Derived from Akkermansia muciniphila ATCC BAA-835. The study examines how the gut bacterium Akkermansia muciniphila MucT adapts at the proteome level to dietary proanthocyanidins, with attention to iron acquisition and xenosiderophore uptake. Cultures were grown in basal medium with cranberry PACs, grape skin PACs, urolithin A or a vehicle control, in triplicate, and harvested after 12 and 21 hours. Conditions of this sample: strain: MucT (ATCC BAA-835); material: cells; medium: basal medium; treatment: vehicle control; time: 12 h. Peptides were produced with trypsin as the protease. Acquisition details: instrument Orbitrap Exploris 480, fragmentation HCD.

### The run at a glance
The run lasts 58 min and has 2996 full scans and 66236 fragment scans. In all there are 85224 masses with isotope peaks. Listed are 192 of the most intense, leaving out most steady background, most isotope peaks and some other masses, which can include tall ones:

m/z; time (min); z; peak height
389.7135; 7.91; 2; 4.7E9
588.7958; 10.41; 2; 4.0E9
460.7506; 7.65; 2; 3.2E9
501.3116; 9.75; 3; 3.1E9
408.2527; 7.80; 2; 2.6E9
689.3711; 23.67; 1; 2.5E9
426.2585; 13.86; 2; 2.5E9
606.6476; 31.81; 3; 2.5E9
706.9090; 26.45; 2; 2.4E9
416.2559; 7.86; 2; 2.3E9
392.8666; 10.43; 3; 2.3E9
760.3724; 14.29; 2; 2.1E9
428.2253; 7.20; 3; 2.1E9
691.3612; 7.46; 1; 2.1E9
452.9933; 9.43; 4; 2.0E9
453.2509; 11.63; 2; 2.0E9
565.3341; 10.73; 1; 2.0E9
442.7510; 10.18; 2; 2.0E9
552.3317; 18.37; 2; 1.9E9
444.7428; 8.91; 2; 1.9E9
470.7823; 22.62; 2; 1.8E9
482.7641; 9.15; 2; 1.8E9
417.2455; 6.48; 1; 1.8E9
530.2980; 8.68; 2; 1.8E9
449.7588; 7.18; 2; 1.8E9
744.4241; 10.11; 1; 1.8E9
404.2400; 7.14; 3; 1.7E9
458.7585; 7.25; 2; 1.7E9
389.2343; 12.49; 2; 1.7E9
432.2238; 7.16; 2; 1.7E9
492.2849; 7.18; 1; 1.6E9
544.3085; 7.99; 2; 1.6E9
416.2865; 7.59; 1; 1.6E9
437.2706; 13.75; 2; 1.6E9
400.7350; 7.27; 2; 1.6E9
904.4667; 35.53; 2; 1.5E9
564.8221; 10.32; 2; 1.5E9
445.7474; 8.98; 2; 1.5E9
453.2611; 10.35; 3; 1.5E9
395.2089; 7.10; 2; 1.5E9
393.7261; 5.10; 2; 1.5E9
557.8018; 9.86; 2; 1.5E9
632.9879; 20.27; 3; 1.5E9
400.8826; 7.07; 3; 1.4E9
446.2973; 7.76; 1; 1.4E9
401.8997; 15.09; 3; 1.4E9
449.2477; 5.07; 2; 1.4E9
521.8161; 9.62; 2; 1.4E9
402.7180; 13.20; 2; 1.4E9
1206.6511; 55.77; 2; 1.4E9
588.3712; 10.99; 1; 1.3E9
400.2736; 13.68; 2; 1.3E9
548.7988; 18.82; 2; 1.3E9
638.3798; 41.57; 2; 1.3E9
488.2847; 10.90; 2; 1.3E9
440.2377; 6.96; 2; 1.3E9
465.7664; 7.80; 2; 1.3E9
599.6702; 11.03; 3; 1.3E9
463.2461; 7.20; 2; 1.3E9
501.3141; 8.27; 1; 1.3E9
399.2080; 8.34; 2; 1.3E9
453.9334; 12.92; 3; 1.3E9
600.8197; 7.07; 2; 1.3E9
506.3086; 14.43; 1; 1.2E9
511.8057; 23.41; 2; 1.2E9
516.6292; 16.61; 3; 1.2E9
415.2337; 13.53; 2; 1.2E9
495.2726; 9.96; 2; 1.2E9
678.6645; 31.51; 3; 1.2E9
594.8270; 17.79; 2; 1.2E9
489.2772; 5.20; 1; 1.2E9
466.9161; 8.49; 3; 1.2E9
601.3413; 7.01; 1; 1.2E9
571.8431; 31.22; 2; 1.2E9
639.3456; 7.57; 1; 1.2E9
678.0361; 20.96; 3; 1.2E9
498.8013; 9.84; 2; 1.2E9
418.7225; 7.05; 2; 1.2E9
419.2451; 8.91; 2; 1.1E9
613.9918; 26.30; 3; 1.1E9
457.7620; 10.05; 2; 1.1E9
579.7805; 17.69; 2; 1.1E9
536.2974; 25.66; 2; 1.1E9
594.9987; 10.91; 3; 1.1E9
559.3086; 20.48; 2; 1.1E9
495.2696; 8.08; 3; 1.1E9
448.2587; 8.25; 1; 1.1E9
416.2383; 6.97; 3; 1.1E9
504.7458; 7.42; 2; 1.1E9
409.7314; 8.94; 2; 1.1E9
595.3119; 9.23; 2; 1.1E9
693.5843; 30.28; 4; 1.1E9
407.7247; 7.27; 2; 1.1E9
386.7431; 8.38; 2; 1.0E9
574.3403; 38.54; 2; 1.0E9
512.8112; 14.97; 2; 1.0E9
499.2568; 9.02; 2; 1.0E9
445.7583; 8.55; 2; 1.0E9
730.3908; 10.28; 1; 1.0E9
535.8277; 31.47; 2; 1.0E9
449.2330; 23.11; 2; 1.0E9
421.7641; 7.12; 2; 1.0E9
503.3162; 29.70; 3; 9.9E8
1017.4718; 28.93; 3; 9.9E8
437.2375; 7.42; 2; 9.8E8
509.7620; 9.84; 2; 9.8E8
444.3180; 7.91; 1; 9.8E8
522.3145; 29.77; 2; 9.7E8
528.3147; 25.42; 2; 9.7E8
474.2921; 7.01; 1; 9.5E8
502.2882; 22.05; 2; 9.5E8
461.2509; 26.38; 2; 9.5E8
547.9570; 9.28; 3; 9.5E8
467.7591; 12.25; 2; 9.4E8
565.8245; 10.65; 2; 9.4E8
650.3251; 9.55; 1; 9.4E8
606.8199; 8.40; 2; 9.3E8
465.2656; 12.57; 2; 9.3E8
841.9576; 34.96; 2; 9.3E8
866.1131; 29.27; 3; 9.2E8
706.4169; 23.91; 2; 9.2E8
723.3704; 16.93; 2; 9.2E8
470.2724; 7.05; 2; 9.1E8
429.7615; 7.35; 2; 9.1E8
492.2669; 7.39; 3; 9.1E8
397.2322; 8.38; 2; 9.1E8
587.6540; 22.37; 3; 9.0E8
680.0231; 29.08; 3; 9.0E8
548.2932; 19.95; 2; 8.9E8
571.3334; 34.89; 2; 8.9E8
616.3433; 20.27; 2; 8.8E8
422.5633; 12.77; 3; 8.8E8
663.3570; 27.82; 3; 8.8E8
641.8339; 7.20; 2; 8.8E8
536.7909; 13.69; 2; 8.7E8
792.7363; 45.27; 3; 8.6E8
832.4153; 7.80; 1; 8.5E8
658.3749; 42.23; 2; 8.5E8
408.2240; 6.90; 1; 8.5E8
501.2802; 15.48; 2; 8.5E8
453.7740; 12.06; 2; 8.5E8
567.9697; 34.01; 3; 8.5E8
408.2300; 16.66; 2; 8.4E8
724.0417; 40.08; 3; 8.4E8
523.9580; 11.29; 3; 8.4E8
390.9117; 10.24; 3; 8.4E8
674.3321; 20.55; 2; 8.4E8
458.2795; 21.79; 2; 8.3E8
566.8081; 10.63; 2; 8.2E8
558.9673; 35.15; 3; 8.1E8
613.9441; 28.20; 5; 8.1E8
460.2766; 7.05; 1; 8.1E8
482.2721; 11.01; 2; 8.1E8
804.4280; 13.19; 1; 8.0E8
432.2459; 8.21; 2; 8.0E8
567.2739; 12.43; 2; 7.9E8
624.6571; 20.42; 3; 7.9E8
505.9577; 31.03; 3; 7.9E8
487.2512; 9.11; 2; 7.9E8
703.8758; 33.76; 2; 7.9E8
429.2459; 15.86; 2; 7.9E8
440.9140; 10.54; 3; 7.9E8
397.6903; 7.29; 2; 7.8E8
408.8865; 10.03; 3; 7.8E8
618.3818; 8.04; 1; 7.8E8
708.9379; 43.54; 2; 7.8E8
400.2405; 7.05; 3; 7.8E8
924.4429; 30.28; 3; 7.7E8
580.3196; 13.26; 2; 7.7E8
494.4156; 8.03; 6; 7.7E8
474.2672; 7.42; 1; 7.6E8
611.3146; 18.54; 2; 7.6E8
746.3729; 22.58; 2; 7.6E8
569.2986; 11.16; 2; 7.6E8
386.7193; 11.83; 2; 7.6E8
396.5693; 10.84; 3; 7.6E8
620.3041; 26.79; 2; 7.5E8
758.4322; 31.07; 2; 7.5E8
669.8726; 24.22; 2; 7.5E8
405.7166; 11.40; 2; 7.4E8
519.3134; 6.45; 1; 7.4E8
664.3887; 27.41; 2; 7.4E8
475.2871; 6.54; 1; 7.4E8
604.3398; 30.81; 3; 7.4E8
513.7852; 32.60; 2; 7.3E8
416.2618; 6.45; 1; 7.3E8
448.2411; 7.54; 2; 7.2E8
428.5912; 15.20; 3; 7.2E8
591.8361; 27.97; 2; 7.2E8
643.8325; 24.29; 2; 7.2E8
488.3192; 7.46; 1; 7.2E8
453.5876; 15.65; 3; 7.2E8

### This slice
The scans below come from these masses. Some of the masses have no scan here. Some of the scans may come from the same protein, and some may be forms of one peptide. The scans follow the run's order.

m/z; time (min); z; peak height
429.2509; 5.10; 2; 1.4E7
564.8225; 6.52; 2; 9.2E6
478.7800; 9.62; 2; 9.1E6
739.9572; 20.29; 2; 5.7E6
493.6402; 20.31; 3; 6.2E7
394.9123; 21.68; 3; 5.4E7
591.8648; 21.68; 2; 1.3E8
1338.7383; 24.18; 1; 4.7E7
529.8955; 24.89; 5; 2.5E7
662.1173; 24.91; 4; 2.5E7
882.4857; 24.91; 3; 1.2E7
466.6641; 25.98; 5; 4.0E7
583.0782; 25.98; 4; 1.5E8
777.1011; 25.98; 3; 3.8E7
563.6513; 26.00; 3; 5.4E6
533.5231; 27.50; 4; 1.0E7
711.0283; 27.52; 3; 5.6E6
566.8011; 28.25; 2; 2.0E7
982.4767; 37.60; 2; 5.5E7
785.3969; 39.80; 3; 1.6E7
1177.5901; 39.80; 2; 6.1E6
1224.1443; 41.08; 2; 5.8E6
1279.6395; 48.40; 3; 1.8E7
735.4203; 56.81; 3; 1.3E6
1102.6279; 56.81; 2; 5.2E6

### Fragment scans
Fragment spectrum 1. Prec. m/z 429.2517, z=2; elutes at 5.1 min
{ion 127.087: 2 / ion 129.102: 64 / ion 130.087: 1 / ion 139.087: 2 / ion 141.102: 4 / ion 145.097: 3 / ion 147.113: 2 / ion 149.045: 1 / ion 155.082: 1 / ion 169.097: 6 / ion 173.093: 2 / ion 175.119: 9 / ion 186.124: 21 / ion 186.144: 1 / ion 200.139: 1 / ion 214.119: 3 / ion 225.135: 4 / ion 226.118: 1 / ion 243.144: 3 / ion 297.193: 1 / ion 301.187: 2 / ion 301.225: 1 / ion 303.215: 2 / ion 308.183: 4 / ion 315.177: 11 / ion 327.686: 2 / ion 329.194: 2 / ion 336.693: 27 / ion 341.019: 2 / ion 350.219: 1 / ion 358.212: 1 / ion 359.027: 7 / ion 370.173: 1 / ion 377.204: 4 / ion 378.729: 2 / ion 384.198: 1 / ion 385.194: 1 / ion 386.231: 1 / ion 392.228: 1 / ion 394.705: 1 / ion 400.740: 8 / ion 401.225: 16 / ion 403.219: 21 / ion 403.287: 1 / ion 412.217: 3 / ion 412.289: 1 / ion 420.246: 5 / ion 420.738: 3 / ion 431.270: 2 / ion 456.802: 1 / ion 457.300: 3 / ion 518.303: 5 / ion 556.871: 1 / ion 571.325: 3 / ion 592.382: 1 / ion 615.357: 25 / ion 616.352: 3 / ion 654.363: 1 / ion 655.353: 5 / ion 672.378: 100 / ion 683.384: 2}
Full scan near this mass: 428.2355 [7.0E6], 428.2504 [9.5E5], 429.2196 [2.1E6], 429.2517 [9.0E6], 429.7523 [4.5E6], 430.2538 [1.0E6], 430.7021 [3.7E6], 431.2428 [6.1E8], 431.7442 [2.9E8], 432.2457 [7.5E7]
Call: GKGPSQKR (0.99)
Source protein: Beta-galactosidase (Amuc_0771, B2UQ71)
Peak assignments:
* 127.087 = internal GP-CO
* 155.082 = internal GP
* 169.097 = b2-NH3
* 175.119 = y1
* 186.124 = b2
* 214.119 = b5++
* 225.135 = b3-H2O
* 226.118 = b3-NH3
* 243.144 = b3
* 303.215 = y2
* 308.183 = y5++
* 327.686 = y6-H2O++
* 336.693 = y6++
* 370.173 = internal GPSQ
* 392.228 = y7-NH3++
* 400.740 = y7++
* 420.246 = p-H2O++
* 420.738 = p-NH3++
* 431.270 = y3
* 518.303 = y4
* 615.357 = y5
* 654.363 = y6-H2O
* 655.353 = y6-NH3
* 672.378 = y6
* 683.384 = b7

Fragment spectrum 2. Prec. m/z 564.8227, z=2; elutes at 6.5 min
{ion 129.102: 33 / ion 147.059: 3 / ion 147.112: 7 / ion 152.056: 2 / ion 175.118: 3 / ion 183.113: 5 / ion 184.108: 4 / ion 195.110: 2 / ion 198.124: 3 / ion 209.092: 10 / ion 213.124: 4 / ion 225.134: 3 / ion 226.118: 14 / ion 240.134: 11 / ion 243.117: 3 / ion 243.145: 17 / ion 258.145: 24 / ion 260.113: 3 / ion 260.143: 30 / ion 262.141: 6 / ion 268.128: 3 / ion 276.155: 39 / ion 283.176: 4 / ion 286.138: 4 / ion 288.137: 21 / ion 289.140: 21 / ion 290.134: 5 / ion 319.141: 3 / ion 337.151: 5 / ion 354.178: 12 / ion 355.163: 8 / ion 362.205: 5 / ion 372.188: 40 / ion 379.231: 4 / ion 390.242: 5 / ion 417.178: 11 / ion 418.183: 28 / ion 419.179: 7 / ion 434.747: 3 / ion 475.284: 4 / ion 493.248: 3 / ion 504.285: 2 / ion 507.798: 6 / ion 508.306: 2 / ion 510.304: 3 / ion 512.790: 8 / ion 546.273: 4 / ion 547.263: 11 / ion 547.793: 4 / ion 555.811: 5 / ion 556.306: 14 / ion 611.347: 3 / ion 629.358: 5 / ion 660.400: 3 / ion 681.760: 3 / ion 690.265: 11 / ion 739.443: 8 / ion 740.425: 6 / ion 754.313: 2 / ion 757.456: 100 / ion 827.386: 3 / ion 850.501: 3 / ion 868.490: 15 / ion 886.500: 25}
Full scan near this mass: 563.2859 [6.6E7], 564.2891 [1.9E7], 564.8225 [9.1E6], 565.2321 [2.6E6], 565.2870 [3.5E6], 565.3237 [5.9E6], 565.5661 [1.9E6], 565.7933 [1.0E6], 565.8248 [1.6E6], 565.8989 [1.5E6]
Call: NKEPGKINTK (0.99)
Source protein: Beta-galactosidase (Amuc_0771, B2UQ71)
Peak assignments:
* 129.102 = y1-H2O
* 147.112 = y1
* 225.134 = b2-H2O
* 226.118 = b2-NH3
* 240.134 = internal KE-H2O
* 243.145 = b2
* 258.145 = internal KE
* 283.176 = internal PGK
* 354.178 = b3-H2O
* 355.163 = b3-NH3
* 362.205 = y3
* 372.188 = b3
* 379.231 = y7++
* 434.747 = y8-H2O++
* 475.284 = y4
* 507.798 = y9++
* 510.304 = internal PGKIN
* 555.811 = p-H2O++
* 556.306 = p-NH3++
* 611.347 = internal PGKINT
* 660.400 = y6
* 739.443 = y7-H2O
* 740.425 = y7-NH3
* 757.456 = y7
* 868.490 = y8-H2O
* 886.500 = y8

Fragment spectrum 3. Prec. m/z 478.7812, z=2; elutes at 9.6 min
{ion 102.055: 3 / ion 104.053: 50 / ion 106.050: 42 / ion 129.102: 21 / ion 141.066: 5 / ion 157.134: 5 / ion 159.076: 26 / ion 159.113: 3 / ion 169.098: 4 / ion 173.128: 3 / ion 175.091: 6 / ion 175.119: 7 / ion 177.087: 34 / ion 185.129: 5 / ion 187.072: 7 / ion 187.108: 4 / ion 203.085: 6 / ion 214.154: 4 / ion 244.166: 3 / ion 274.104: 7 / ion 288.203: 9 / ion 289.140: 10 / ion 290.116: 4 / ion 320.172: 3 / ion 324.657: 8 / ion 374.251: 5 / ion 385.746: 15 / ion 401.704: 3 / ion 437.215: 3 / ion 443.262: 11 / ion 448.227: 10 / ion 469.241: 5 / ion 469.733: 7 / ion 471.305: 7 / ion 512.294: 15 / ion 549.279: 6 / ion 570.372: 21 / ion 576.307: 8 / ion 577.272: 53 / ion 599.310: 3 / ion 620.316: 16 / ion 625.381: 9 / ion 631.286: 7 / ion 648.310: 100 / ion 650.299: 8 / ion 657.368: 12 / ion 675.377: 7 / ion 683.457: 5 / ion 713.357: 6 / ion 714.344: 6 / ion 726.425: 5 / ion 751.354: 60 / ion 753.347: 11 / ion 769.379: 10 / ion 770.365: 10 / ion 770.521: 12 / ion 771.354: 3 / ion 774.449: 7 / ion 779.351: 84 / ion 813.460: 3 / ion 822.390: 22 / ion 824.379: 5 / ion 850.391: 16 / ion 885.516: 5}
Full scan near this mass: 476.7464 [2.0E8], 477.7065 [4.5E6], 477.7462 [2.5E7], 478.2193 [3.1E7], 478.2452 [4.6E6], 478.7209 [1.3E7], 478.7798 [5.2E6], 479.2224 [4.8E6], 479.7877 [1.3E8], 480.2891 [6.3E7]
Call: ADSIVRAPK (0.90)
Source protein: Beta-galactosidase (Amuc_0771, B2UQ71)
Peak assignments:
* 129.102 = y1-H2O
* 159.076 = a2
* 187.072 = b2
* 244.166 = y2
* 274.104 = b3
* 385.746 = y7++
* 443.262 = y8++
* 471.305 = y4
* 570.372 = y5
* 683.457 = y6
* 885.516 = y8
Further peaks fit a co-eluting peptide: RYQEAMAS/2 at m/z 478.22, with y1 106.050, y2 177.087, b2 320.172, b4 577.272, b5 648.310, b6 779.351, b7 850.391

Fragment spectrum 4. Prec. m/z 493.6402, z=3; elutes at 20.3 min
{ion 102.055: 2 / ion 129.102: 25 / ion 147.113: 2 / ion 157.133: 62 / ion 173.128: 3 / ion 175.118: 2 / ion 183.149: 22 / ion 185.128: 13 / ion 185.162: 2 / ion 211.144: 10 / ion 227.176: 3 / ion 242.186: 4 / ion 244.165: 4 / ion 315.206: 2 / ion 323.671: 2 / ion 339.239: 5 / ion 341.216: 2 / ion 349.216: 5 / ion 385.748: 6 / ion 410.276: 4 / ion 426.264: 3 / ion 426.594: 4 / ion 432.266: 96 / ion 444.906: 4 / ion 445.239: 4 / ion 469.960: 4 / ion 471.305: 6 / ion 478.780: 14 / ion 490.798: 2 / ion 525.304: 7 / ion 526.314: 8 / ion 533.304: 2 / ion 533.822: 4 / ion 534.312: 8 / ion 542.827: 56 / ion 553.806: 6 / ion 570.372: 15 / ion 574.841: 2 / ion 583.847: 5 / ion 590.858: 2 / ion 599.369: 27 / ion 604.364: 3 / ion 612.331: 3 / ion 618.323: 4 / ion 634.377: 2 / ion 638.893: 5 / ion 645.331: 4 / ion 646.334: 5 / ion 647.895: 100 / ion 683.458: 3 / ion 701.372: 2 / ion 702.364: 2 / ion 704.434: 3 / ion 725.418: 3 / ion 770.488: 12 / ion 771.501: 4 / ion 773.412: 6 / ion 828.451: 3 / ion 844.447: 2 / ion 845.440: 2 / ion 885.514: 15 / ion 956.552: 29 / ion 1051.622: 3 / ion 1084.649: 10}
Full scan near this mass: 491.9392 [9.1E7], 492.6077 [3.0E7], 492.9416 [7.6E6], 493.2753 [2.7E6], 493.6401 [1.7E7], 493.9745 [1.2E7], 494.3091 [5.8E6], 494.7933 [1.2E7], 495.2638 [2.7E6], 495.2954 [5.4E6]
Compared with scan 3, this peptide measures about 522.35 Da heavier. Shared peaks include that scan's y2, y4, y5, y6, y7++ and y8. Moved by the same mass, divided by the ion's charge: that scan's y8++ to 704.434 (y13++ here).
Call: ALPLKADSIVRAPK (0.99)
Source protein: Beta-galactosidase (Amuc_0771, B2UQ71)
Peak assignments:
* 129.102 = y1-H2O
* 147.113 = y1
* 157.133 = a2
* 183.149 = internal LP-CO
* 185.128 = b2
* 211.144 = internal LP
* 242.186 = internal LK
* 244.165 = y2
* 315.206 = y3
* 339.239 = internal PLK
* 385.748 = y7++
* 410.276 = internal PLKA
* 432.266 = y12+++
* 469.960 = y13+++
* 471.305 = y4
* 478.780 = y9++
* 525.304 = internal PLKAD
* 533.822 = y10-H2O++
* 534.312 = y10-NH3++
* 542.827 = y10++
* 570.372 = y5
* 590.858 = y11-NH3++
* 599.369 = y11++
* 612.331 = internal PLKADS
* 638.893 = y12-H2O++
* 647.895 = y12++
* 683.458 = y6
* 704.434 = y13++
* 770.488 = y7
* 885.514 = y8
* 956.552 = y9
* 1084.649 = y10

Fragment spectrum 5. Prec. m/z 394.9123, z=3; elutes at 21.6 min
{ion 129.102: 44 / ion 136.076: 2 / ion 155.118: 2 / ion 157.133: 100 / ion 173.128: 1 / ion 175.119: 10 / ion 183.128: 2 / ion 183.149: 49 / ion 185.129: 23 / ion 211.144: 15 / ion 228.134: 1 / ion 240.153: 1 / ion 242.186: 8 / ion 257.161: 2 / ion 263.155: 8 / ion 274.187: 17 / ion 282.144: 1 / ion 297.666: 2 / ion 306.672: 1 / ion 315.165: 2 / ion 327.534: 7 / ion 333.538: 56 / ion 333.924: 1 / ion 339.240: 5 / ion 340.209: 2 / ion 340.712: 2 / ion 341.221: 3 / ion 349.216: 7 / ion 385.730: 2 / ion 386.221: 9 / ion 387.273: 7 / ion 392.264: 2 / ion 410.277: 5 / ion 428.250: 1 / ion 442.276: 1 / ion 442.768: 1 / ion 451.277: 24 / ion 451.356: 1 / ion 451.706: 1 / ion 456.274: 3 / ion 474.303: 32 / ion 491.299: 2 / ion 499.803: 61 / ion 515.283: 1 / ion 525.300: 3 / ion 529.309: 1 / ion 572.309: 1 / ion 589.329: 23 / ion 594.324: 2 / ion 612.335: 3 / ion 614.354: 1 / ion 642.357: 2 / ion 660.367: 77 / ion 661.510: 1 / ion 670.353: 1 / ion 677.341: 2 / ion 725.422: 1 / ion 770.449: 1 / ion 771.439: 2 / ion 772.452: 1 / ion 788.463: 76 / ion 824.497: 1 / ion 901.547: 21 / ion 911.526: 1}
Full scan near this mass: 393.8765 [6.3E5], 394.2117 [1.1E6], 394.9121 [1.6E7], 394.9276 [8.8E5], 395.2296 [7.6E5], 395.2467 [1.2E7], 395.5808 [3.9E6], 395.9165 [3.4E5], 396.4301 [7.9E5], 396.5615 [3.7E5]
Compared with scan 4, this peptide measures about 296.18 Da lighter. Shared peaks include that scan's b2. Moved by the same mass: scan 4's y4 to 175.119 (y1 here), y5 to 274.187 (y2 here), y6 to 387.273 (y3 here), y7 to 474.303 (y4 here), y8 to 589.329 (y5 here).
Call: ALPLKADSIVR (0.99)
Source protein: Beta-galactosidase (Amuc_0771, B2UQ71)
Peak assignments:
* 157.133 = a2
* 175.119 = y1
* 183.149 = internal LP-CO
* 185.129 = b2
* 211.144 = internal LP
* 242.186 = internal LK
* 257.161 = y2-NH3
* 274.187 = y2
* 315.165 = internal KAD
* 333.538 = y9+++
* 339.240 = internal PLK
* 385.730 = y7-H2O++
* 386.221 = y7-NH3++
* 387.273 = y3
* 410.277 = internal PLKA
* 428.250 = internal LKAD
* 442.276 = y8-H2O++
* 442.768 = y8-NH3++
* 451.277 = y8++
* 474.303 = y4
* 499.803 = y9++
* 525.300 = internal PLKAD
* 572.309 = y5-NH3
* 589.329 = y5
* 612.335 = internal PLKADS
* 642.357 = y6-H2O
* 660.367 = y6
* 770.449 = y7-H2O
* 771.439 = y7-NH3
* 788.463 = y7
* 901.547 = y8

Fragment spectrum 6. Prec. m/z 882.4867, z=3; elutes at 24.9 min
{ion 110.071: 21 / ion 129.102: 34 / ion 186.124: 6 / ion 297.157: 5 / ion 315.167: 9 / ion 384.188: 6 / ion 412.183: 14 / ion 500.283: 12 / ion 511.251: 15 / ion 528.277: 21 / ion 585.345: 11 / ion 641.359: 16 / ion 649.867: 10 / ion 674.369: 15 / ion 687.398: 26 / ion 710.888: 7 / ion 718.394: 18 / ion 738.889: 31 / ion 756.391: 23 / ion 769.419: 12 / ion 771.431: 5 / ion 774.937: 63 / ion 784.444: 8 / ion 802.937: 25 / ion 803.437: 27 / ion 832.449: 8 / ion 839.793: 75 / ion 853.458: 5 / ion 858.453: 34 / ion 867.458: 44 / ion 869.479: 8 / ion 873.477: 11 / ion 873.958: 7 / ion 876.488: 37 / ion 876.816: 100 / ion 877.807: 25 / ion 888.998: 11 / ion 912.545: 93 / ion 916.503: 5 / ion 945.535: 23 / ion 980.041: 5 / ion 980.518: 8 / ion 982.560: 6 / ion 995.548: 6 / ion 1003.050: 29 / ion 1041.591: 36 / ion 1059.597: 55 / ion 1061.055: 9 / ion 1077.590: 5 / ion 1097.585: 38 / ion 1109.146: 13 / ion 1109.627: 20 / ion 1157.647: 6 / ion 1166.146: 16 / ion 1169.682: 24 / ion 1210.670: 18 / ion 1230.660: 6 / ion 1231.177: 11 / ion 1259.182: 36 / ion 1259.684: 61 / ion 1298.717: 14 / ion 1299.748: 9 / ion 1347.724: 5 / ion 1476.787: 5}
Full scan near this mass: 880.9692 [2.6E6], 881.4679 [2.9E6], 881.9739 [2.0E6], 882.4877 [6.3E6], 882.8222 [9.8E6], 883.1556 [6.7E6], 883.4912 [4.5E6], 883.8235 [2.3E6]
Call: KGENVIDILDLHEKEPKPVRGMK (0.99)
Source protein: Beta-galactosidase (Amuc_0771, B2UQ71)
Peak assignments:
* 110.071 = H immonium
* 129.102 = y1-H2O
* 186.124 = b2
* 297.157 = b3-H2O
* 315.167 = b3
* 412.183 = b4-NH3
* 500.283 = a5
* 511.251 = b5-NH3
* 528.277 = b5
* 585.345 = y10++
* 641.359 = b6
* 649.867 = y11++
* 674.369 = b12++
* 687.398 = y6
* 718.394 = y12++
* 738.889 = b13++
* 756.391 = b7
* 774.937 = y13++
* 802.937 = b14++
* 803.437 = b14++ 13C
* 832.449 = y14++
* 839.793 = y22+++
* 858.453 = b15-H2O++
* 867.458 = b15++
* 869.479 = b8
* 876.488 = p-H2O+++
* 876.816 = p-NH3+++
* 888.998 = y15++
* 912.545 = y8
* 945.535 = y16++
* 980.041 = b17++
* 982.560 = b9
* 1003.050 = y17++
* 1041.591 = y9
* 1059.597 = y18++
* 1097.585 = b10
* 1157.647 = y20-NH3++
* 1166.146 = y20++
* 1169.682 = y10
* 1210.670 = b11
* 1230.660 = y21++
* 1259.182 = y22++
* 1259.684 = y22++ 13C
* 1298.717 = y11
* 1347.724 = b12
* 1476.787 = b13

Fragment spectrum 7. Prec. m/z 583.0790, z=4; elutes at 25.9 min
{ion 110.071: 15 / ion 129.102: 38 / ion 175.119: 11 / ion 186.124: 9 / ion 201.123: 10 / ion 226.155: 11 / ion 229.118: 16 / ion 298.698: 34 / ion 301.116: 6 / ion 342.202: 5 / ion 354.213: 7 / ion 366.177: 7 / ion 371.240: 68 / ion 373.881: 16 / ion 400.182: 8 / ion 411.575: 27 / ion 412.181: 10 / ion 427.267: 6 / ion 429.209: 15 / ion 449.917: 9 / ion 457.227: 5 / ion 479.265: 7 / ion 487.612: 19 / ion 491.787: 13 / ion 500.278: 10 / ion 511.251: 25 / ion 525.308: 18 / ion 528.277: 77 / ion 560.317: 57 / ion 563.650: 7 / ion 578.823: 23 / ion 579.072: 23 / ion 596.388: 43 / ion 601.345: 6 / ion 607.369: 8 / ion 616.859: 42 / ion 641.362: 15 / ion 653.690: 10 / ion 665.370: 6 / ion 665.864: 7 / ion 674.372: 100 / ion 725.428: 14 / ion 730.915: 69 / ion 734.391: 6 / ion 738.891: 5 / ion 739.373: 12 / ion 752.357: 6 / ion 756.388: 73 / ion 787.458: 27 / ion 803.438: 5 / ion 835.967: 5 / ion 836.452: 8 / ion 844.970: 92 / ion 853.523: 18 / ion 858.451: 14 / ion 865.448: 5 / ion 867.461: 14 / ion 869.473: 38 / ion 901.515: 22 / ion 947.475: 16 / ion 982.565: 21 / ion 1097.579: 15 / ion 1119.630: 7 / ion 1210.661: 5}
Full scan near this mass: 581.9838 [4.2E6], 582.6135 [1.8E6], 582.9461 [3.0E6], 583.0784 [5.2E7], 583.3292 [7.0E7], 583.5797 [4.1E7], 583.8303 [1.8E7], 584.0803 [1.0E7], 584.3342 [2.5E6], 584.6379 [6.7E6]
Compared with scan 6, this peptide measures about 316.15 Da lighter. Recurring here: that scan's b7, b8, b9, b10, b11, b12++, b13++ and b15++. Shifted by that mass, divided by the ion's charge: that scan's y6 to 371.240 (y3 here), y8 to 596.388 (y5 here), y9 to 725.428 (y6 here), y10 to 853.523 (y7 here), y10++ to 427.267 (y7++ here).
Call: KGENVIDILDLHEKEPKPVR (0.99)
Source protein: Beta-galactosidase (Amuc_0771, B2UQ71)
Peak assignments:
* 110.071 = H immonium
* 175.119 = y1
* 186.124 = b2
* 201.123 = internal ID-CO
* 226.155 = internal PK
* 229.118 = internal ID
* 298.698 = y5++
* 301.116 = internal GEN
* 342.202 = internal IDI
* 354.213 = y3-NH3
* 366.177 = internal DLH
* 371.240 = y3
* 373.881 = y9+++
* 400.182 = internal GENV
* 411.575 = y10+++
* 412.181 = b4-NH3
* 427.267 = y7++
* 429.209 = b4
* 449.917 = b12+++
* 457.227 = internal DILD
* 479.265 = internal LDLH
* 487.612 = y12+++
* 491.787 = b9++
* 511.251 = b5-NH3
* 525.308 = y13+++
* 528.277 = b5
* 560.317 = y9++
* 563.650 = y14+++
* 578.823 = p-NH3++++
* 579.072 = p-NH3++++ 13C
* 596.388 = y5
* 601.345 = y15+++
* 616.859 = y10++
* 641.362 = b6
* 653.690 = b17+++
* 674.372 = b12++
* 725.428 = y6
* 730.915 = y12++
* 738.891 = b13++
* 756.388 = b7
* 787.458 = y13++
* 835.967 = y14-H2O++
* 836.452 = y14-NH3++
* 844.970 = y14++
* 853.523 = y7
* 858.451 = b15-H2O++
* 867.461 = b15++
* 869.473 = b8
* 901.515 = y15++
* 982.565 = b9
* 1097.579 = b10
* 1119.630 = y9
* 1210.661 = b11

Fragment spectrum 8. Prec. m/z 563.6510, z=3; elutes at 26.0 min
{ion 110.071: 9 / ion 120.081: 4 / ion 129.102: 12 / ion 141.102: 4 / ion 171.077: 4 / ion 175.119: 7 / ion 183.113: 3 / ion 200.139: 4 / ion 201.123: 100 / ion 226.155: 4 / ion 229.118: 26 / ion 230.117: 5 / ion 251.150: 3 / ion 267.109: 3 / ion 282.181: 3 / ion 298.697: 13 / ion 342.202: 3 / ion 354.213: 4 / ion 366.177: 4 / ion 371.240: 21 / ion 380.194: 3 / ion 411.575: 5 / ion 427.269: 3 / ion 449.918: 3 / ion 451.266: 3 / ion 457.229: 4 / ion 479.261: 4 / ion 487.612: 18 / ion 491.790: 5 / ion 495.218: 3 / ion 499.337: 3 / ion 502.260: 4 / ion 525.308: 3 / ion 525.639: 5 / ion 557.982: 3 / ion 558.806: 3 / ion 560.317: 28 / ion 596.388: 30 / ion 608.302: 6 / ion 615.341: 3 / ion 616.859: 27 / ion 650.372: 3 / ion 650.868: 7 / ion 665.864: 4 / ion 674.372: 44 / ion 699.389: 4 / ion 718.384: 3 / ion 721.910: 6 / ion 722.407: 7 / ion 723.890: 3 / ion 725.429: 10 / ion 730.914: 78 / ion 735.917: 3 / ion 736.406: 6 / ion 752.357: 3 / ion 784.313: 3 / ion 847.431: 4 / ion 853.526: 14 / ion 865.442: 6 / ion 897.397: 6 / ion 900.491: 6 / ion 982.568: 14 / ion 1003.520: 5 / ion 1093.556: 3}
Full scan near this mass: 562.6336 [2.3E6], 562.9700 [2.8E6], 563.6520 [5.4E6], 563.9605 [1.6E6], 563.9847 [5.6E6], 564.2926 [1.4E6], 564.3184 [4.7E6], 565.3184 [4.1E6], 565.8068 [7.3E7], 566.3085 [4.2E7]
Against scan 7, this peptide measures about 640.36 Da lighter. The two peak together, so the shorter may have broken off the longer in the ion source. Shared peaks include that scan's y6, y7, y7++, y9++, y10++, y12++, y12+++ and y13+++. Shifted by that mass: that scan's b8 to 229.118 (b2 here), b9 to 342.202 (b3 here), b10 to 457.229 (b4 here).
Call: DILDLHEKEPKPVR (0.99)
Source protein: Beta-galactosidase (Amuc_0771, B2UQ71)
Peak assignments:
* 110.071 = H immonium
* 175.119 = y1
* 201.123 = a2
* 226.155 = internal PK
* 229.118 = b2
* 251.150 = internal LH
* 267.109 = internal HE
* 298.697 = y5++
* 342.202 = b3
* 354.213 = y3-NH3
* 366.177 = internal DLH
* 371.240 = y3
* 380.194 = internal LHE
* 427.269 = y7++
* 449.918 = y11+++
* 457.229 = b4
* 479.261 = internal LDLH
* 487.612 = y12+++
* 491.790 = y8++
* 495.218 = internal DLHE
* 499.337 = y4
* 525.308 = y13+++
* 525.639 = y13+++ 13C
* 560.317 = y9++
* 596.388 = y5
* 616.859 = y10++
* 665.864 = y11-NH3++
* 674.372 = y11++
* 721.910 = y12-H2O++
* 722.407 = y12-NH3++
* 725.429 = y6
* 730.914 = y12++
* 853.526 = y7
* 982.568 = y8
* 1093.556 = b9

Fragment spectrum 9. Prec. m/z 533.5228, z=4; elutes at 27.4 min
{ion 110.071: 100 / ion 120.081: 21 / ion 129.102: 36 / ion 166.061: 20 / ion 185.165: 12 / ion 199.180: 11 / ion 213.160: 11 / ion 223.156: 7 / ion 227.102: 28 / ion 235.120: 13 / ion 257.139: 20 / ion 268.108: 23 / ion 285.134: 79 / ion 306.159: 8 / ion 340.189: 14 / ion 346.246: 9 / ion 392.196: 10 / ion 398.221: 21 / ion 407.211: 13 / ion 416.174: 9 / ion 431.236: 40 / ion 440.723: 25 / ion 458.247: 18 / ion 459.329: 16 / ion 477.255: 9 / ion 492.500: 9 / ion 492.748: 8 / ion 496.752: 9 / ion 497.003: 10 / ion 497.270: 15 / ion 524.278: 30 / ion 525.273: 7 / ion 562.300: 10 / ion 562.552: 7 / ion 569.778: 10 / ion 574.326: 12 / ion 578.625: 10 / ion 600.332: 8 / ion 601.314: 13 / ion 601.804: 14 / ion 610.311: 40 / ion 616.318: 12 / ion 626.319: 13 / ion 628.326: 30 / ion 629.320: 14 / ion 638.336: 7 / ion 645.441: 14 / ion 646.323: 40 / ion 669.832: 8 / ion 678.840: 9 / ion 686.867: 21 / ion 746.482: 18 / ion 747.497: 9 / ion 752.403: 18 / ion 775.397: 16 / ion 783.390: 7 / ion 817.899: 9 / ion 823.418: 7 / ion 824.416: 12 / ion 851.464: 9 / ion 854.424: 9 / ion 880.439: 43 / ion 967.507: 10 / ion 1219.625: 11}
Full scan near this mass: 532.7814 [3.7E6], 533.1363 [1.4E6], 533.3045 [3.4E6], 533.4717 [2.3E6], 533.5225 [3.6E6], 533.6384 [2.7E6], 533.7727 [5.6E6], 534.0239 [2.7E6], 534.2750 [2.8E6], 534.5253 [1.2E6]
Call: FHIVMFHPEIPHNTGAAGR (0.99)
Source protein: Putative tRNA (cytidine(34)-2'-O)-methyltransferase (Amuc_1574, B2ULK7)
Peak assignments:
* 110.071 = H immonium
* 120.081 = F immonium
* 185.165 = internal IV-CO
* 213.160 = internal IV
* 227.102 = internal PE
* 235.120 = internal HP
* 257.139 = a2
* 285.134 = b2
* 340.189 = internal PEI
* 392.196 = y8++
* 398.221 = b3
* 407.211 = y12+++
* 416.174 = internal MFH
* 431.236 = y5
* 440.723 = y9++
* 496.752 = y18++++
* 497.003 = y18++++ 13C
* 497.270 = y10++
* 569.778 = b9++
* 578.625 = y16+++
* 600.332 = a5
* 601.314 = y12-H2O++
* 601.804 = y12-NH3++
* 610.311 = y12++
* 616.318 = y17+++
* 626.319 = b10++
* 628.326 = b5
* 646.323 = y7
* 669.832 = y13-H2O++
* 678.840 = y13++
* 775.397 = b6
* 783.390 = y8
* 817.899 = y15++
* 880.439 = y9
* 1219.625 = y12

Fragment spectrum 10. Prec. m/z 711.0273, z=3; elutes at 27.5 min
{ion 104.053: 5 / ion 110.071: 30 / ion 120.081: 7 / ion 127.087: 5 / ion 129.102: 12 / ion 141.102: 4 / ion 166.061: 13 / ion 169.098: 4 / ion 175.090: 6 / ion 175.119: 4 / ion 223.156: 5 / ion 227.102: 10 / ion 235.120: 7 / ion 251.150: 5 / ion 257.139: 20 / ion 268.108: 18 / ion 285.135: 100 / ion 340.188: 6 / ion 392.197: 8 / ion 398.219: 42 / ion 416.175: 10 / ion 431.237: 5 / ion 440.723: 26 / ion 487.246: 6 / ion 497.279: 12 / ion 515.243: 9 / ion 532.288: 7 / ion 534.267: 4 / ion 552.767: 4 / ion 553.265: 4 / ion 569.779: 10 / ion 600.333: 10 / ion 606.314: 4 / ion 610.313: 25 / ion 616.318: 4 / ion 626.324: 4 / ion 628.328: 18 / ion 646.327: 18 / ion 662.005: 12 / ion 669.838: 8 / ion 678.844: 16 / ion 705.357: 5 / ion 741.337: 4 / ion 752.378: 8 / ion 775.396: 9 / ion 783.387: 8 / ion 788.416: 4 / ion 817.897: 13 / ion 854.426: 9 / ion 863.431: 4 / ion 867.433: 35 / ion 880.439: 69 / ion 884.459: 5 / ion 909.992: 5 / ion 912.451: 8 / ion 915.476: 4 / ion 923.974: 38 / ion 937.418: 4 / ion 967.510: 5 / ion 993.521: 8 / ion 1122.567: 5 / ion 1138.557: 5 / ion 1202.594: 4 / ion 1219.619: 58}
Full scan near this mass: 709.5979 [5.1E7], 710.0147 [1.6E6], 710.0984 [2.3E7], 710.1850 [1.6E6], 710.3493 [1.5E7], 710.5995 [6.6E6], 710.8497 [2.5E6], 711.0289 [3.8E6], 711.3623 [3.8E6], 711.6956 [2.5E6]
The same neutral mass as scan 9, in a different charge state and at about the same time. Recurring here: scan 9's y8++, y9, y9++, y12, y12++, y13++, y15++ and y17+++.
Call: FHIVMFHPEIPHNTGAAGR (0.99)
Source protein: Putative tRNA (cytidine(34)-2'-O)-methyltransferase (Amuc_1574, B2ULK7)
Peak assignments:
* 104.053 = M immonium
* 110.071 = H immonium
* 120.081 = F immonium
* 175.119 = y1
* 223.156 = internal HI-CO
* 227.102 = internal PE
* 235.120 = internal HP
* 251.150 = internal HI
* 257.139 = a2
* 285.135 = b2
* 340.188 = internal PEI
* 392.197 = y8++
* 398.219 = b3
* 416.175 = internal MFH
* 431.237 = y5
* 440.723 = y9++
* 515.243 = internal VMFH
* 532.288 = y6
* 569.779 = b9++
* 600.333 = a5
* 610.313 = y12++
* 616.318 = y17+++
* 626.324 = b10++
* 628.328 = b5
* 646.327 = y7
* 662.005 = y18+++
* 669.838 = y13-H2O++
* 678.844 = y13++
* 705.357 = p-NH3+++
* 752.378 = y14++
* 775.396 = b6
* 783.387 = y8
* 817.897 = y15++
* 867.433 = y16++
* 880.439 = y9
* 884.459 = a7
* 912.451 = b7
* 923.974 = y17++
* 993.521 = y10
* 1122.567 = y11
* 1138.557 = b9
* 1202.594 = y12-NH3
* 1219.619 = y12

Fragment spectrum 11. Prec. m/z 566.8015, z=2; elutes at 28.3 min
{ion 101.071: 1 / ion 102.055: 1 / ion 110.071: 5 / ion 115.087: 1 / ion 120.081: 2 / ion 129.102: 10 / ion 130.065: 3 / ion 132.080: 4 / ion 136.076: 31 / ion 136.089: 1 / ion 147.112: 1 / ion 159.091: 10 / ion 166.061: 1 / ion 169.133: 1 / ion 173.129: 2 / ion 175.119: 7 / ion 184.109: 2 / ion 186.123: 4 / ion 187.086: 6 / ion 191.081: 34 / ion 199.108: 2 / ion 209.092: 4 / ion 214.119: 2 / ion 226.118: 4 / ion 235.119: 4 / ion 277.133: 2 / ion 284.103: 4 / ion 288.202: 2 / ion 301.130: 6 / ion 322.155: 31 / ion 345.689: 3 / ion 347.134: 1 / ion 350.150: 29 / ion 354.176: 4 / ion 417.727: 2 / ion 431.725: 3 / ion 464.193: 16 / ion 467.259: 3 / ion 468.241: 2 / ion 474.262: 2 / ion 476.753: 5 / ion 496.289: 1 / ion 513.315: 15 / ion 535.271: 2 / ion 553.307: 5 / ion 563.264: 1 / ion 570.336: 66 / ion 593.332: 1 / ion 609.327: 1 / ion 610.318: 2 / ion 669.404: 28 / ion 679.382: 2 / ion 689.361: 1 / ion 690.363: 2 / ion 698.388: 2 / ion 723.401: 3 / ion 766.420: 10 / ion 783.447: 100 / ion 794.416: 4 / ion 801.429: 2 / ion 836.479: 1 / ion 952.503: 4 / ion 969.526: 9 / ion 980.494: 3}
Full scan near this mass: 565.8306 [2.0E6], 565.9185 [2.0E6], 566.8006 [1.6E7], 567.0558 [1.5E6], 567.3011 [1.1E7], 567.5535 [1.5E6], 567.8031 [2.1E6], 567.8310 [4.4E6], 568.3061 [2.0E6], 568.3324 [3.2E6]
Call: YWNVGPQLR (0.99)
Source protein: Beta-galactosidase (Amuc_0771, B2UQ71)
Peak assignments:
* 101.071 = Q immonium
* 136.076 = Y immonium
* 159.091 = W immonium
* 175.119 = y1
* 186.123 = internal NV-CO
* 214.119 = internal NV
* 226.118 = internal PQ
* 288.202 = y2
* 301.130 = internal WN
* 322.155 = a2
* 350.150 = b2
* 464.193 = b3
* 476.753 = y8-NH3++
* 496.289 = y4-NH3
* 513.315 = y4
* 553.307 = y5-NH3
* 563.264 = b4
* 570.336 = y5
* 669.404 = y6
* 766.420 = y7-NH3
* 783.447 = y7
* 952.503 = y8-NH3
* 969.526 = y8

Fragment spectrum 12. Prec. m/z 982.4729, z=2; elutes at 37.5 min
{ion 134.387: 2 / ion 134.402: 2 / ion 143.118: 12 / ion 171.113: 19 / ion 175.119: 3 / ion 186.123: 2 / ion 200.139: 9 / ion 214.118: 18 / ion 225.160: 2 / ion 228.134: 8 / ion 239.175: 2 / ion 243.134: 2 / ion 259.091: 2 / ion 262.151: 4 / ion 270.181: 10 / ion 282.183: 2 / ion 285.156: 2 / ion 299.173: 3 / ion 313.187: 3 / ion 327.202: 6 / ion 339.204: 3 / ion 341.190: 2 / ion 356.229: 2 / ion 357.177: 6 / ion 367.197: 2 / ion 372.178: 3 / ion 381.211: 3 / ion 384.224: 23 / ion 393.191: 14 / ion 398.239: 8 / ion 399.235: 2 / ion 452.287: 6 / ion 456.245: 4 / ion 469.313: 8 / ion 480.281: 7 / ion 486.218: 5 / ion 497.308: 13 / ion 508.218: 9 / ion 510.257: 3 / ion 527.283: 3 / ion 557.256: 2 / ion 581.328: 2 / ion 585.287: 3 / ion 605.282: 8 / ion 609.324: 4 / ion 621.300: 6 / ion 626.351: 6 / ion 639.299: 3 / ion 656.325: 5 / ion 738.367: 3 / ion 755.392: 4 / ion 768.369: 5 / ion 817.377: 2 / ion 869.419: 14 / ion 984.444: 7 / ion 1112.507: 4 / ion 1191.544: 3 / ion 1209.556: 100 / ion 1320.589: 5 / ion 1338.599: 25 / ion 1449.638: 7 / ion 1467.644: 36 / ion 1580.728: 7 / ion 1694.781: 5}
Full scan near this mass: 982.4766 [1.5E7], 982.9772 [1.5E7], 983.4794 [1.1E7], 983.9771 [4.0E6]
Call: AVVNIEEPQDTFLDMSR (0.99)
Source protein: Beta-galactosidase (Amuc_0771, B2UQ71)
Peak assignments:
* 143.118 = a2
* 171.113 = b2
* 175.119 = y1
* 186.123 = internal VN-CO
* 200.139 = internal NI-CO
* 214.118 = internal VN
* 228.134 = internal NI
* 243.134 = internal IE
* 259.091 = internal EE
* 262.151 = y2
* 270.181 = b3
* 313.187 = internal VVN
* 327.202 = internal VNI
* 356.229 = a4
* 357.177 = internal NIE
* 367.197 = b4-NH3
* 372.178 = internal IEE
* 384.224 = b4
* 393.191 = y3
* 456.245 = internal VNIE
* 469.313 = a5
* 480.281 = b5-NH3
* 486.218 = internal NIEE
* 497.308 = b5
* 508.218 = y4
* 605.282 = y10++
* 609.324 = b6-NH3
* 621.300 = y5
* 626.351 = b6
* 738.367 = b7-NH3
* 755.392 = b7
* 768.369 = y6
* 869.419 = y7
* 984.444 = y8
* 1112.507 = y9
* 1191.544 = y10-H2O
* 1209.556 = y10
* 1320.589 = y11-H2O
* 1338.599 = y11
* 1449.638 = y12-H2O
* 1467.644 = y12
* 1580.728 = y13
* 1694.781 = y14

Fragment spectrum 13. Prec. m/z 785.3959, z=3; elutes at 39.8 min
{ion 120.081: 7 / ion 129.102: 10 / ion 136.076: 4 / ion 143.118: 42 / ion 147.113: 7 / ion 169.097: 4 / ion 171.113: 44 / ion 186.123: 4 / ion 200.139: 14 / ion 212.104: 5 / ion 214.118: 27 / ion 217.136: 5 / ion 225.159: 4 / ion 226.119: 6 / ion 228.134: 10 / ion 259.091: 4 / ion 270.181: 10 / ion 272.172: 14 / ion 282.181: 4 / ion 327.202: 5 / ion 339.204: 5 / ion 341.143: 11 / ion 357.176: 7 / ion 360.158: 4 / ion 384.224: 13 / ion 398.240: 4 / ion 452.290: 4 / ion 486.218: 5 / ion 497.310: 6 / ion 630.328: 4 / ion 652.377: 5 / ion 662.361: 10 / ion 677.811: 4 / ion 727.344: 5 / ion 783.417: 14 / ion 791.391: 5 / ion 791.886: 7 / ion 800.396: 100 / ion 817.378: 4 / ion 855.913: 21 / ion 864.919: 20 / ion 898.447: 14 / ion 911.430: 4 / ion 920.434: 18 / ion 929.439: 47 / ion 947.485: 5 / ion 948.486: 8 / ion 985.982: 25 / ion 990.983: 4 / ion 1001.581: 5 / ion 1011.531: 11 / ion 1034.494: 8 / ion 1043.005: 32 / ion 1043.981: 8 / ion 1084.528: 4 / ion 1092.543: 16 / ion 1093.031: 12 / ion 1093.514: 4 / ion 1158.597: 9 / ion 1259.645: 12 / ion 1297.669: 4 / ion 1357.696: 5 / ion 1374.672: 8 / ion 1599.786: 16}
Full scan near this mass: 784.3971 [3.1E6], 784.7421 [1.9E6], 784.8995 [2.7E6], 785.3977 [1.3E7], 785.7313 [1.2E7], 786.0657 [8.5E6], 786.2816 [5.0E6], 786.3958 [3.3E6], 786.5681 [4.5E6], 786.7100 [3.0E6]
Relative to scan 12, the neutral mass is about 390.23 Da heavier. Recurring here: scan 12's b2, b3, b4 and b5. Moved by the same mass: that scan's y2 to 652.377 (y5 here), y3 to 783.417 (y6 here), y4 to 898.447 (y7 here), y5 to 1011.531 (y8 here), y6 to 1158.597 (y9 here).
Call: AVVNIEEPQDTFLDMSRYVK (0.99)
Source protein: Beta-galactosidase (Amuc_0771, B2UQ71)
Peak assignments:
* 120.081 = F immonium
* 129.102 = y1-H2O
* 136.076 = Y immonium
* 143.118 = a2
* 147.113 = y1
* 171.113 = b2
* 186.123 = internal VN-CO
* 200.139 = internal NI-CO
* 214.118 = internal VN
* 226.119 = internal PQ
* 228.134 = internal NI
* 259.091 = internal EE
* 270.181 = b3
* 327.202 = internal VNI
* 341.143 = internal PQD
* 357.176 = internal NIE
* 360.158 = internal LDM
* 384.224 = b4
* 486.218 = internal NIEE
* 497.310 = b5
* 630.328 = y10++
* 652.377 = y5
* 783.417 = y6
* 791.391 = y13-H2O++
* 791.886 = y13-NH3++
* 800.396 = y13++
* 855.913 = y14-H2O++
* 864.919 = y14++
* 898.447 = y7
* 920.434 = y15-H2O++
* 929.439 = y15++
* 985.982 = y16++
* 1011.531 = y8
* 1034.494 = y17-NH3++
* 1043.005 = y17++
* 1092.543 = y18++
* 1158.597 = y9
* 1259.645 = y10
* 1374.672 = y11
* 1599.786 = y13

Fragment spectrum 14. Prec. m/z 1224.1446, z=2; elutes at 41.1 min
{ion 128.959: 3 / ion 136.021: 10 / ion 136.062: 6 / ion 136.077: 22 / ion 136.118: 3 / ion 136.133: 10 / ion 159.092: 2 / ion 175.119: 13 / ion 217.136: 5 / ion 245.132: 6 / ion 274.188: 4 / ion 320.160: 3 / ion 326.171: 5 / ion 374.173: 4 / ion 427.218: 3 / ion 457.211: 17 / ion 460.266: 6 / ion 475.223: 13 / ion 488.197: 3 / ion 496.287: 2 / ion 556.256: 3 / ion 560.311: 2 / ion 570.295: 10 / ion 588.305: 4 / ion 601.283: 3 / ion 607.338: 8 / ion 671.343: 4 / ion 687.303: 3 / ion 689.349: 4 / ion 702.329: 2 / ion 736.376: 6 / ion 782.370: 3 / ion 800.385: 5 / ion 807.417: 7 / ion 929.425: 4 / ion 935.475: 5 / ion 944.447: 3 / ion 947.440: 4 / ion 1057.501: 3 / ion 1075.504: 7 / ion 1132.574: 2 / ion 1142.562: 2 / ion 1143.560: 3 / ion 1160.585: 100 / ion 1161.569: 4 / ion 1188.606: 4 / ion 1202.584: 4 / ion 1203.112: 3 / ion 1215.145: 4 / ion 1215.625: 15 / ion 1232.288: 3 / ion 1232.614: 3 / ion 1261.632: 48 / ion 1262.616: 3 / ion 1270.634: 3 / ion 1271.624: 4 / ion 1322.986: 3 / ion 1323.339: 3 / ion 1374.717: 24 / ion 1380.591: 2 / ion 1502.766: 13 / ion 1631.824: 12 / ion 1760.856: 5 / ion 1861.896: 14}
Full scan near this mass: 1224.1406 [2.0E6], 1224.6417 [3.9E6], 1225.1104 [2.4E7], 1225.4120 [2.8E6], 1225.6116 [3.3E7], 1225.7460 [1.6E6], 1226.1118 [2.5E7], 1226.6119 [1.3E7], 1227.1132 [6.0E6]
Call: GYVWVNGINVGRYWNVGPQLR (0.60)
Source protein: Beta-galactosidase (Amuc_0771, B2UQ71), if the peptide is right
Peak assignments:
* 136.077 = Y immonium
* 159.092 = W immonium
* 175.119 = y1
* 320.160 = b3
* 496.287 = y4-NH3
* 702.329 = b6-NH3
* 1132.574 = y9
* 1142.562 = b11-NH3
* 1143.560 = b11-NH3 13C
* 1215.145 = p-H2O++
* 1215.625 = p-NH3++
* 1760.856 = b15-H2O
Further peaks fit a co-eluting peptide: MIETITEEQLTPQQAEFWVR/2 at m/z 1225.11, with b2 245.132, y2 274.188, b3 374.173, y3 460.266, b4 475.223, b5 588.305, y4 607.338, b6 689.349, y5 736.376, y6 807.417, y7 935.475, b8 947.440, b9 1075.504, y9 1160.585, y10 1261.632, y11 1374.717, y12 1502.766, y13 1631.824, y15 1861.896

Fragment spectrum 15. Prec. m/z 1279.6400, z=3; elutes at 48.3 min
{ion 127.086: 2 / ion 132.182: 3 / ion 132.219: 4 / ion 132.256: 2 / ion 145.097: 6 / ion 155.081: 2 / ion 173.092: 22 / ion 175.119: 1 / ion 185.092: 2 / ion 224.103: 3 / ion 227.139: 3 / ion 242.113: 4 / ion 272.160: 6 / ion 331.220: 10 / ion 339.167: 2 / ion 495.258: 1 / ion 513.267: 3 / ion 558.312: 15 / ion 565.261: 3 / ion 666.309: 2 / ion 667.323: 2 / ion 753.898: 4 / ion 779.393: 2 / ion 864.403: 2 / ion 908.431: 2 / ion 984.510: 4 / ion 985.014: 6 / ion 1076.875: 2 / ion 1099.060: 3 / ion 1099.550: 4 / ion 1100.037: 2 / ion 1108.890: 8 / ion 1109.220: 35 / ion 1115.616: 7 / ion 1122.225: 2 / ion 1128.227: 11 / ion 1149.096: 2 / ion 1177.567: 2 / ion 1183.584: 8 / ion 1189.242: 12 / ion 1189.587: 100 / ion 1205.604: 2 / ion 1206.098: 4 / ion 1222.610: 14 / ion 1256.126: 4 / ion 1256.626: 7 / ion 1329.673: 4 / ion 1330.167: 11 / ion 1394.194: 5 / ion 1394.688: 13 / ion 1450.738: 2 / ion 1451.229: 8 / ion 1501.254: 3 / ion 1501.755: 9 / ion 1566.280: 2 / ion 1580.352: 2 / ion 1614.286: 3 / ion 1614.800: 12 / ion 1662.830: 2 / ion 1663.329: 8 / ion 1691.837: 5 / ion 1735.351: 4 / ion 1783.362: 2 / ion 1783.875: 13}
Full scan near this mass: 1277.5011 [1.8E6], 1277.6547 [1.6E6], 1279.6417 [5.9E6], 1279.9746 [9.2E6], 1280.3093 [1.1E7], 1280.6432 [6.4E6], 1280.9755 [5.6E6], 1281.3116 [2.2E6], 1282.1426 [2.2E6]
Call: TAVPSGPPETLEFTNVNDYAQVYLDGELVGTLDRR (0.90)
Source protein: Beta-galactosidase (Amuc_0771, B2UQ71)
Peak assignments:
* 145.097 = a2
* 155.081 = b2-H2O
* 173.092 = b2
* 175.119 = y1
* 224.103 = internal PSG-H2O
* 242.113 = internal PSG
* 272.160 = b3
* 331.220 = y2
* 339.167 = internal PSGP
* 495.258 = b6-H2O
* 513.267 = b6
* 558.312 = y10++
* 565.261 = internal PSGPPE
* 753.898 = y13++
* 984.510 = y17++
* 985.014 = y17++ 13C
* 1115.616 = y10
* 1205.604 = y21++
* 1206.098 = y21++ 13C
* 1256.126 = y22++
* 1256.626 = y22++ 13C
* 1501.254 = y26++
* 1501.755 = y26++ 13C
* 1614.286 = y28++
* 1662.830 = y29++
* 1783.362 = y32++

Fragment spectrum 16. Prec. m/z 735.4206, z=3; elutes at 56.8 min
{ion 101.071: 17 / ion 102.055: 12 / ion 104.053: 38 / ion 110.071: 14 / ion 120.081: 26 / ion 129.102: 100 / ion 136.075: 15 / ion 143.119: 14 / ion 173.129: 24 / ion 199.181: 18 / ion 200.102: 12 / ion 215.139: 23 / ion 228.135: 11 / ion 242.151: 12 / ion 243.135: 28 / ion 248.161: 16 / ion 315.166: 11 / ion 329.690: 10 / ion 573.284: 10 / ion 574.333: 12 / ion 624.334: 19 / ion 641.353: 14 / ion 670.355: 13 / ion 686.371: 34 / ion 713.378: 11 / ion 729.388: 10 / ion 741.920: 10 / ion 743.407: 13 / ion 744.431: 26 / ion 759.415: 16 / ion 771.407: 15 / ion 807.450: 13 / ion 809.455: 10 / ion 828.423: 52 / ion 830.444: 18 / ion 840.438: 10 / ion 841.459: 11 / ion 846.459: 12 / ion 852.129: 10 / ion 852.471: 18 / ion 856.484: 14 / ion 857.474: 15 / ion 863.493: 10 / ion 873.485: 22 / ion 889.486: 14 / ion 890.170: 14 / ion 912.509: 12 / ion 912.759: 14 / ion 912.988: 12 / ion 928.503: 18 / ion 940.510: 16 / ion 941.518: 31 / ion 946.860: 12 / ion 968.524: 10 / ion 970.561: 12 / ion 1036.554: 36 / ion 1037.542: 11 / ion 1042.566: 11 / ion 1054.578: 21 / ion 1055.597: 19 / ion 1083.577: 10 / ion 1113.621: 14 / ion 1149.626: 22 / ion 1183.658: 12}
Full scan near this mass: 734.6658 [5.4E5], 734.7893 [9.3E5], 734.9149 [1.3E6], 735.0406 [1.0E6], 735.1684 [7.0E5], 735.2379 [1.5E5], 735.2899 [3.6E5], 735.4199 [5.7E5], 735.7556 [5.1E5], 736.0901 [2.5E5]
Call: SLNLSTAVAVVLYEGLRQTGI (0.90)
Source protein: Putative tRNA (cytidine(34)-2'-O)-methyltransferase (Amuc_1574, B2ULK7)
Peak assignments:
* 101.071 = Q immonium
* 102.055 = E immonium
* 136.075 = Y immonium
* 173.129 = a2
* 315.166 = b3
* 574.333 = y5
* 744.431 = y7
* 840.438 = b9-NH3
* 857.474 = b9
* 873.485 = y8
* 1036.554 = y9
* 1055.597 = b11
* 1149.626 = y10

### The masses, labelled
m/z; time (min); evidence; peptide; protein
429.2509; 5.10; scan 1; GKGPSQKR; Beta-galactosidase (B2UQ71)
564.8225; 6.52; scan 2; NKEPGKINTK; Beta-galactosidase (B2UQ71)
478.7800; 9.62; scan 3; ADSIVRAPK; Beta-galactosidase (B2UQ71)
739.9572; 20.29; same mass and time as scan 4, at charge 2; ALPLKADSIVRAPK; Beta-galactosidase (B2UQ71)
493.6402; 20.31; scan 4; ALPLKADSIVRAPK; Beta-galactosidase (B2UQ71)
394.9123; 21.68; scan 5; ALPLKADSIVR; Beta-galactosidase (B2UQ71)
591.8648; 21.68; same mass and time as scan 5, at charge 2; ALPLKADSIVR; Beta-galactosidase (B2UQ71)
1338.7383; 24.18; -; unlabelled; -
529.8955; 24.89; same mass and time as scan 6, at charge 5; KGENVIDILDLHEKEPKPVRGMK; Beta-galactosidase (B2UQ71)
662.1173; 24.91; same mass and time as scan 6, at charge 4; KGENVIDILDLHEKEPKPVRGMK; Beta-galactosidase (B2UQ71)
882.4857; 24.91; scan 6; KGENVIDILDLHEKEPKPVRGMK; Beta-galactosidase (B2UQ71)
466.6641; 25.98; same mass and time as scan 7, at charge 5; KGENVIDILDLHEKEPKPVR; Beta-galactosidase (B2UQ71)
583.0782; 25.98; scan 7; KGENVIDILDLHEKEPKPVR; Beta-galactosidase (B2UQ71)
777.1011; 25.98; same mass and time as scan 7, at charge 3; KGENVIDILDLHEKEPKPVR; Beta-galactosidase (B2UQ71)
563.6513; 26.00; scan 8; DILDLHEKEPKPVR; Beta-galactosidase (B2UQ71)
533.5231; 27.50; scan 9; FHIVMFHPEIPHNTGAAGR; Putative tRNA (cytidine(34)-2'-O)-methyltransferase (B2ULK7)
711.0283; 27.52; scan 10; FHIVMFHPEIPHNTGAAGR; Putative tRNA (cytidine(34)-2'-O)-methyltransferase (B2ULK7)
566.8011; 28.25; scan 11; YWNVGPQLR; Beta-galactosidase (B2UQ71)
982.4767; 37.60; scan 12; AVVNIEEPQDTFLDMSR; Beta-galactosidase (B2UQ71)
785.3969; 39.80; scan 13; AVVNIEEPQDTFLDMSRYVK; Beta-galactosidase (B2UQ71)
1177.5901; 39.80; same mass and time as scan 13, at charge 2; AVVNIEEPQDTFLDMSRYVK; Beta-galactosidase (B2UQ71)
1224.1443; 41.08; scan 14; GYVWVNGINVGRYWNVGPQLR (uncertain); Beta-galactosidase (B2UQ71), if the peptide is right
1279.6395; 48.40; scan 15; TAVPSGPPETLEFTNVNDYAQVYLDGELVGTLDRR; Beta-galactosidase (B2UQ71)
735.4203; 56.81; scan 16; SLNLSTAVAVVLYEGLRQTGI; Putative tRNA (cytidine(34)-2'-O)-methyltransferase (B2ULK7)
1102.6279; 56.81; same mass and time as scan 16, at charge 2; SLNLSTAVAVVLYEGLRQTGI; Putative tRNA (cytidine(34)-2'-O)-methyltransferase (B2ULK7)

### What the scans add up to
- Scans 1, 2, 3, 4, 5, 6, 7, 8, 11, 12, 13 and 15: 12 peptides of Beta-galactosidase (Amuc_0771, B2UQ71). These scans cover residues 433-467, 525-546, 553-572, 585-593, 603-625 and 628-637 of its 643 residues. Scan 14 may belong here too.
- Scans 9, 10 and 16: 2 peptides of Putative tRNA (cytidine(34)-2'-O)-methyltransferase (Amuc_1574, B2ULK7). These scans cover residues 5-23 and 134-154 of its 154 residues.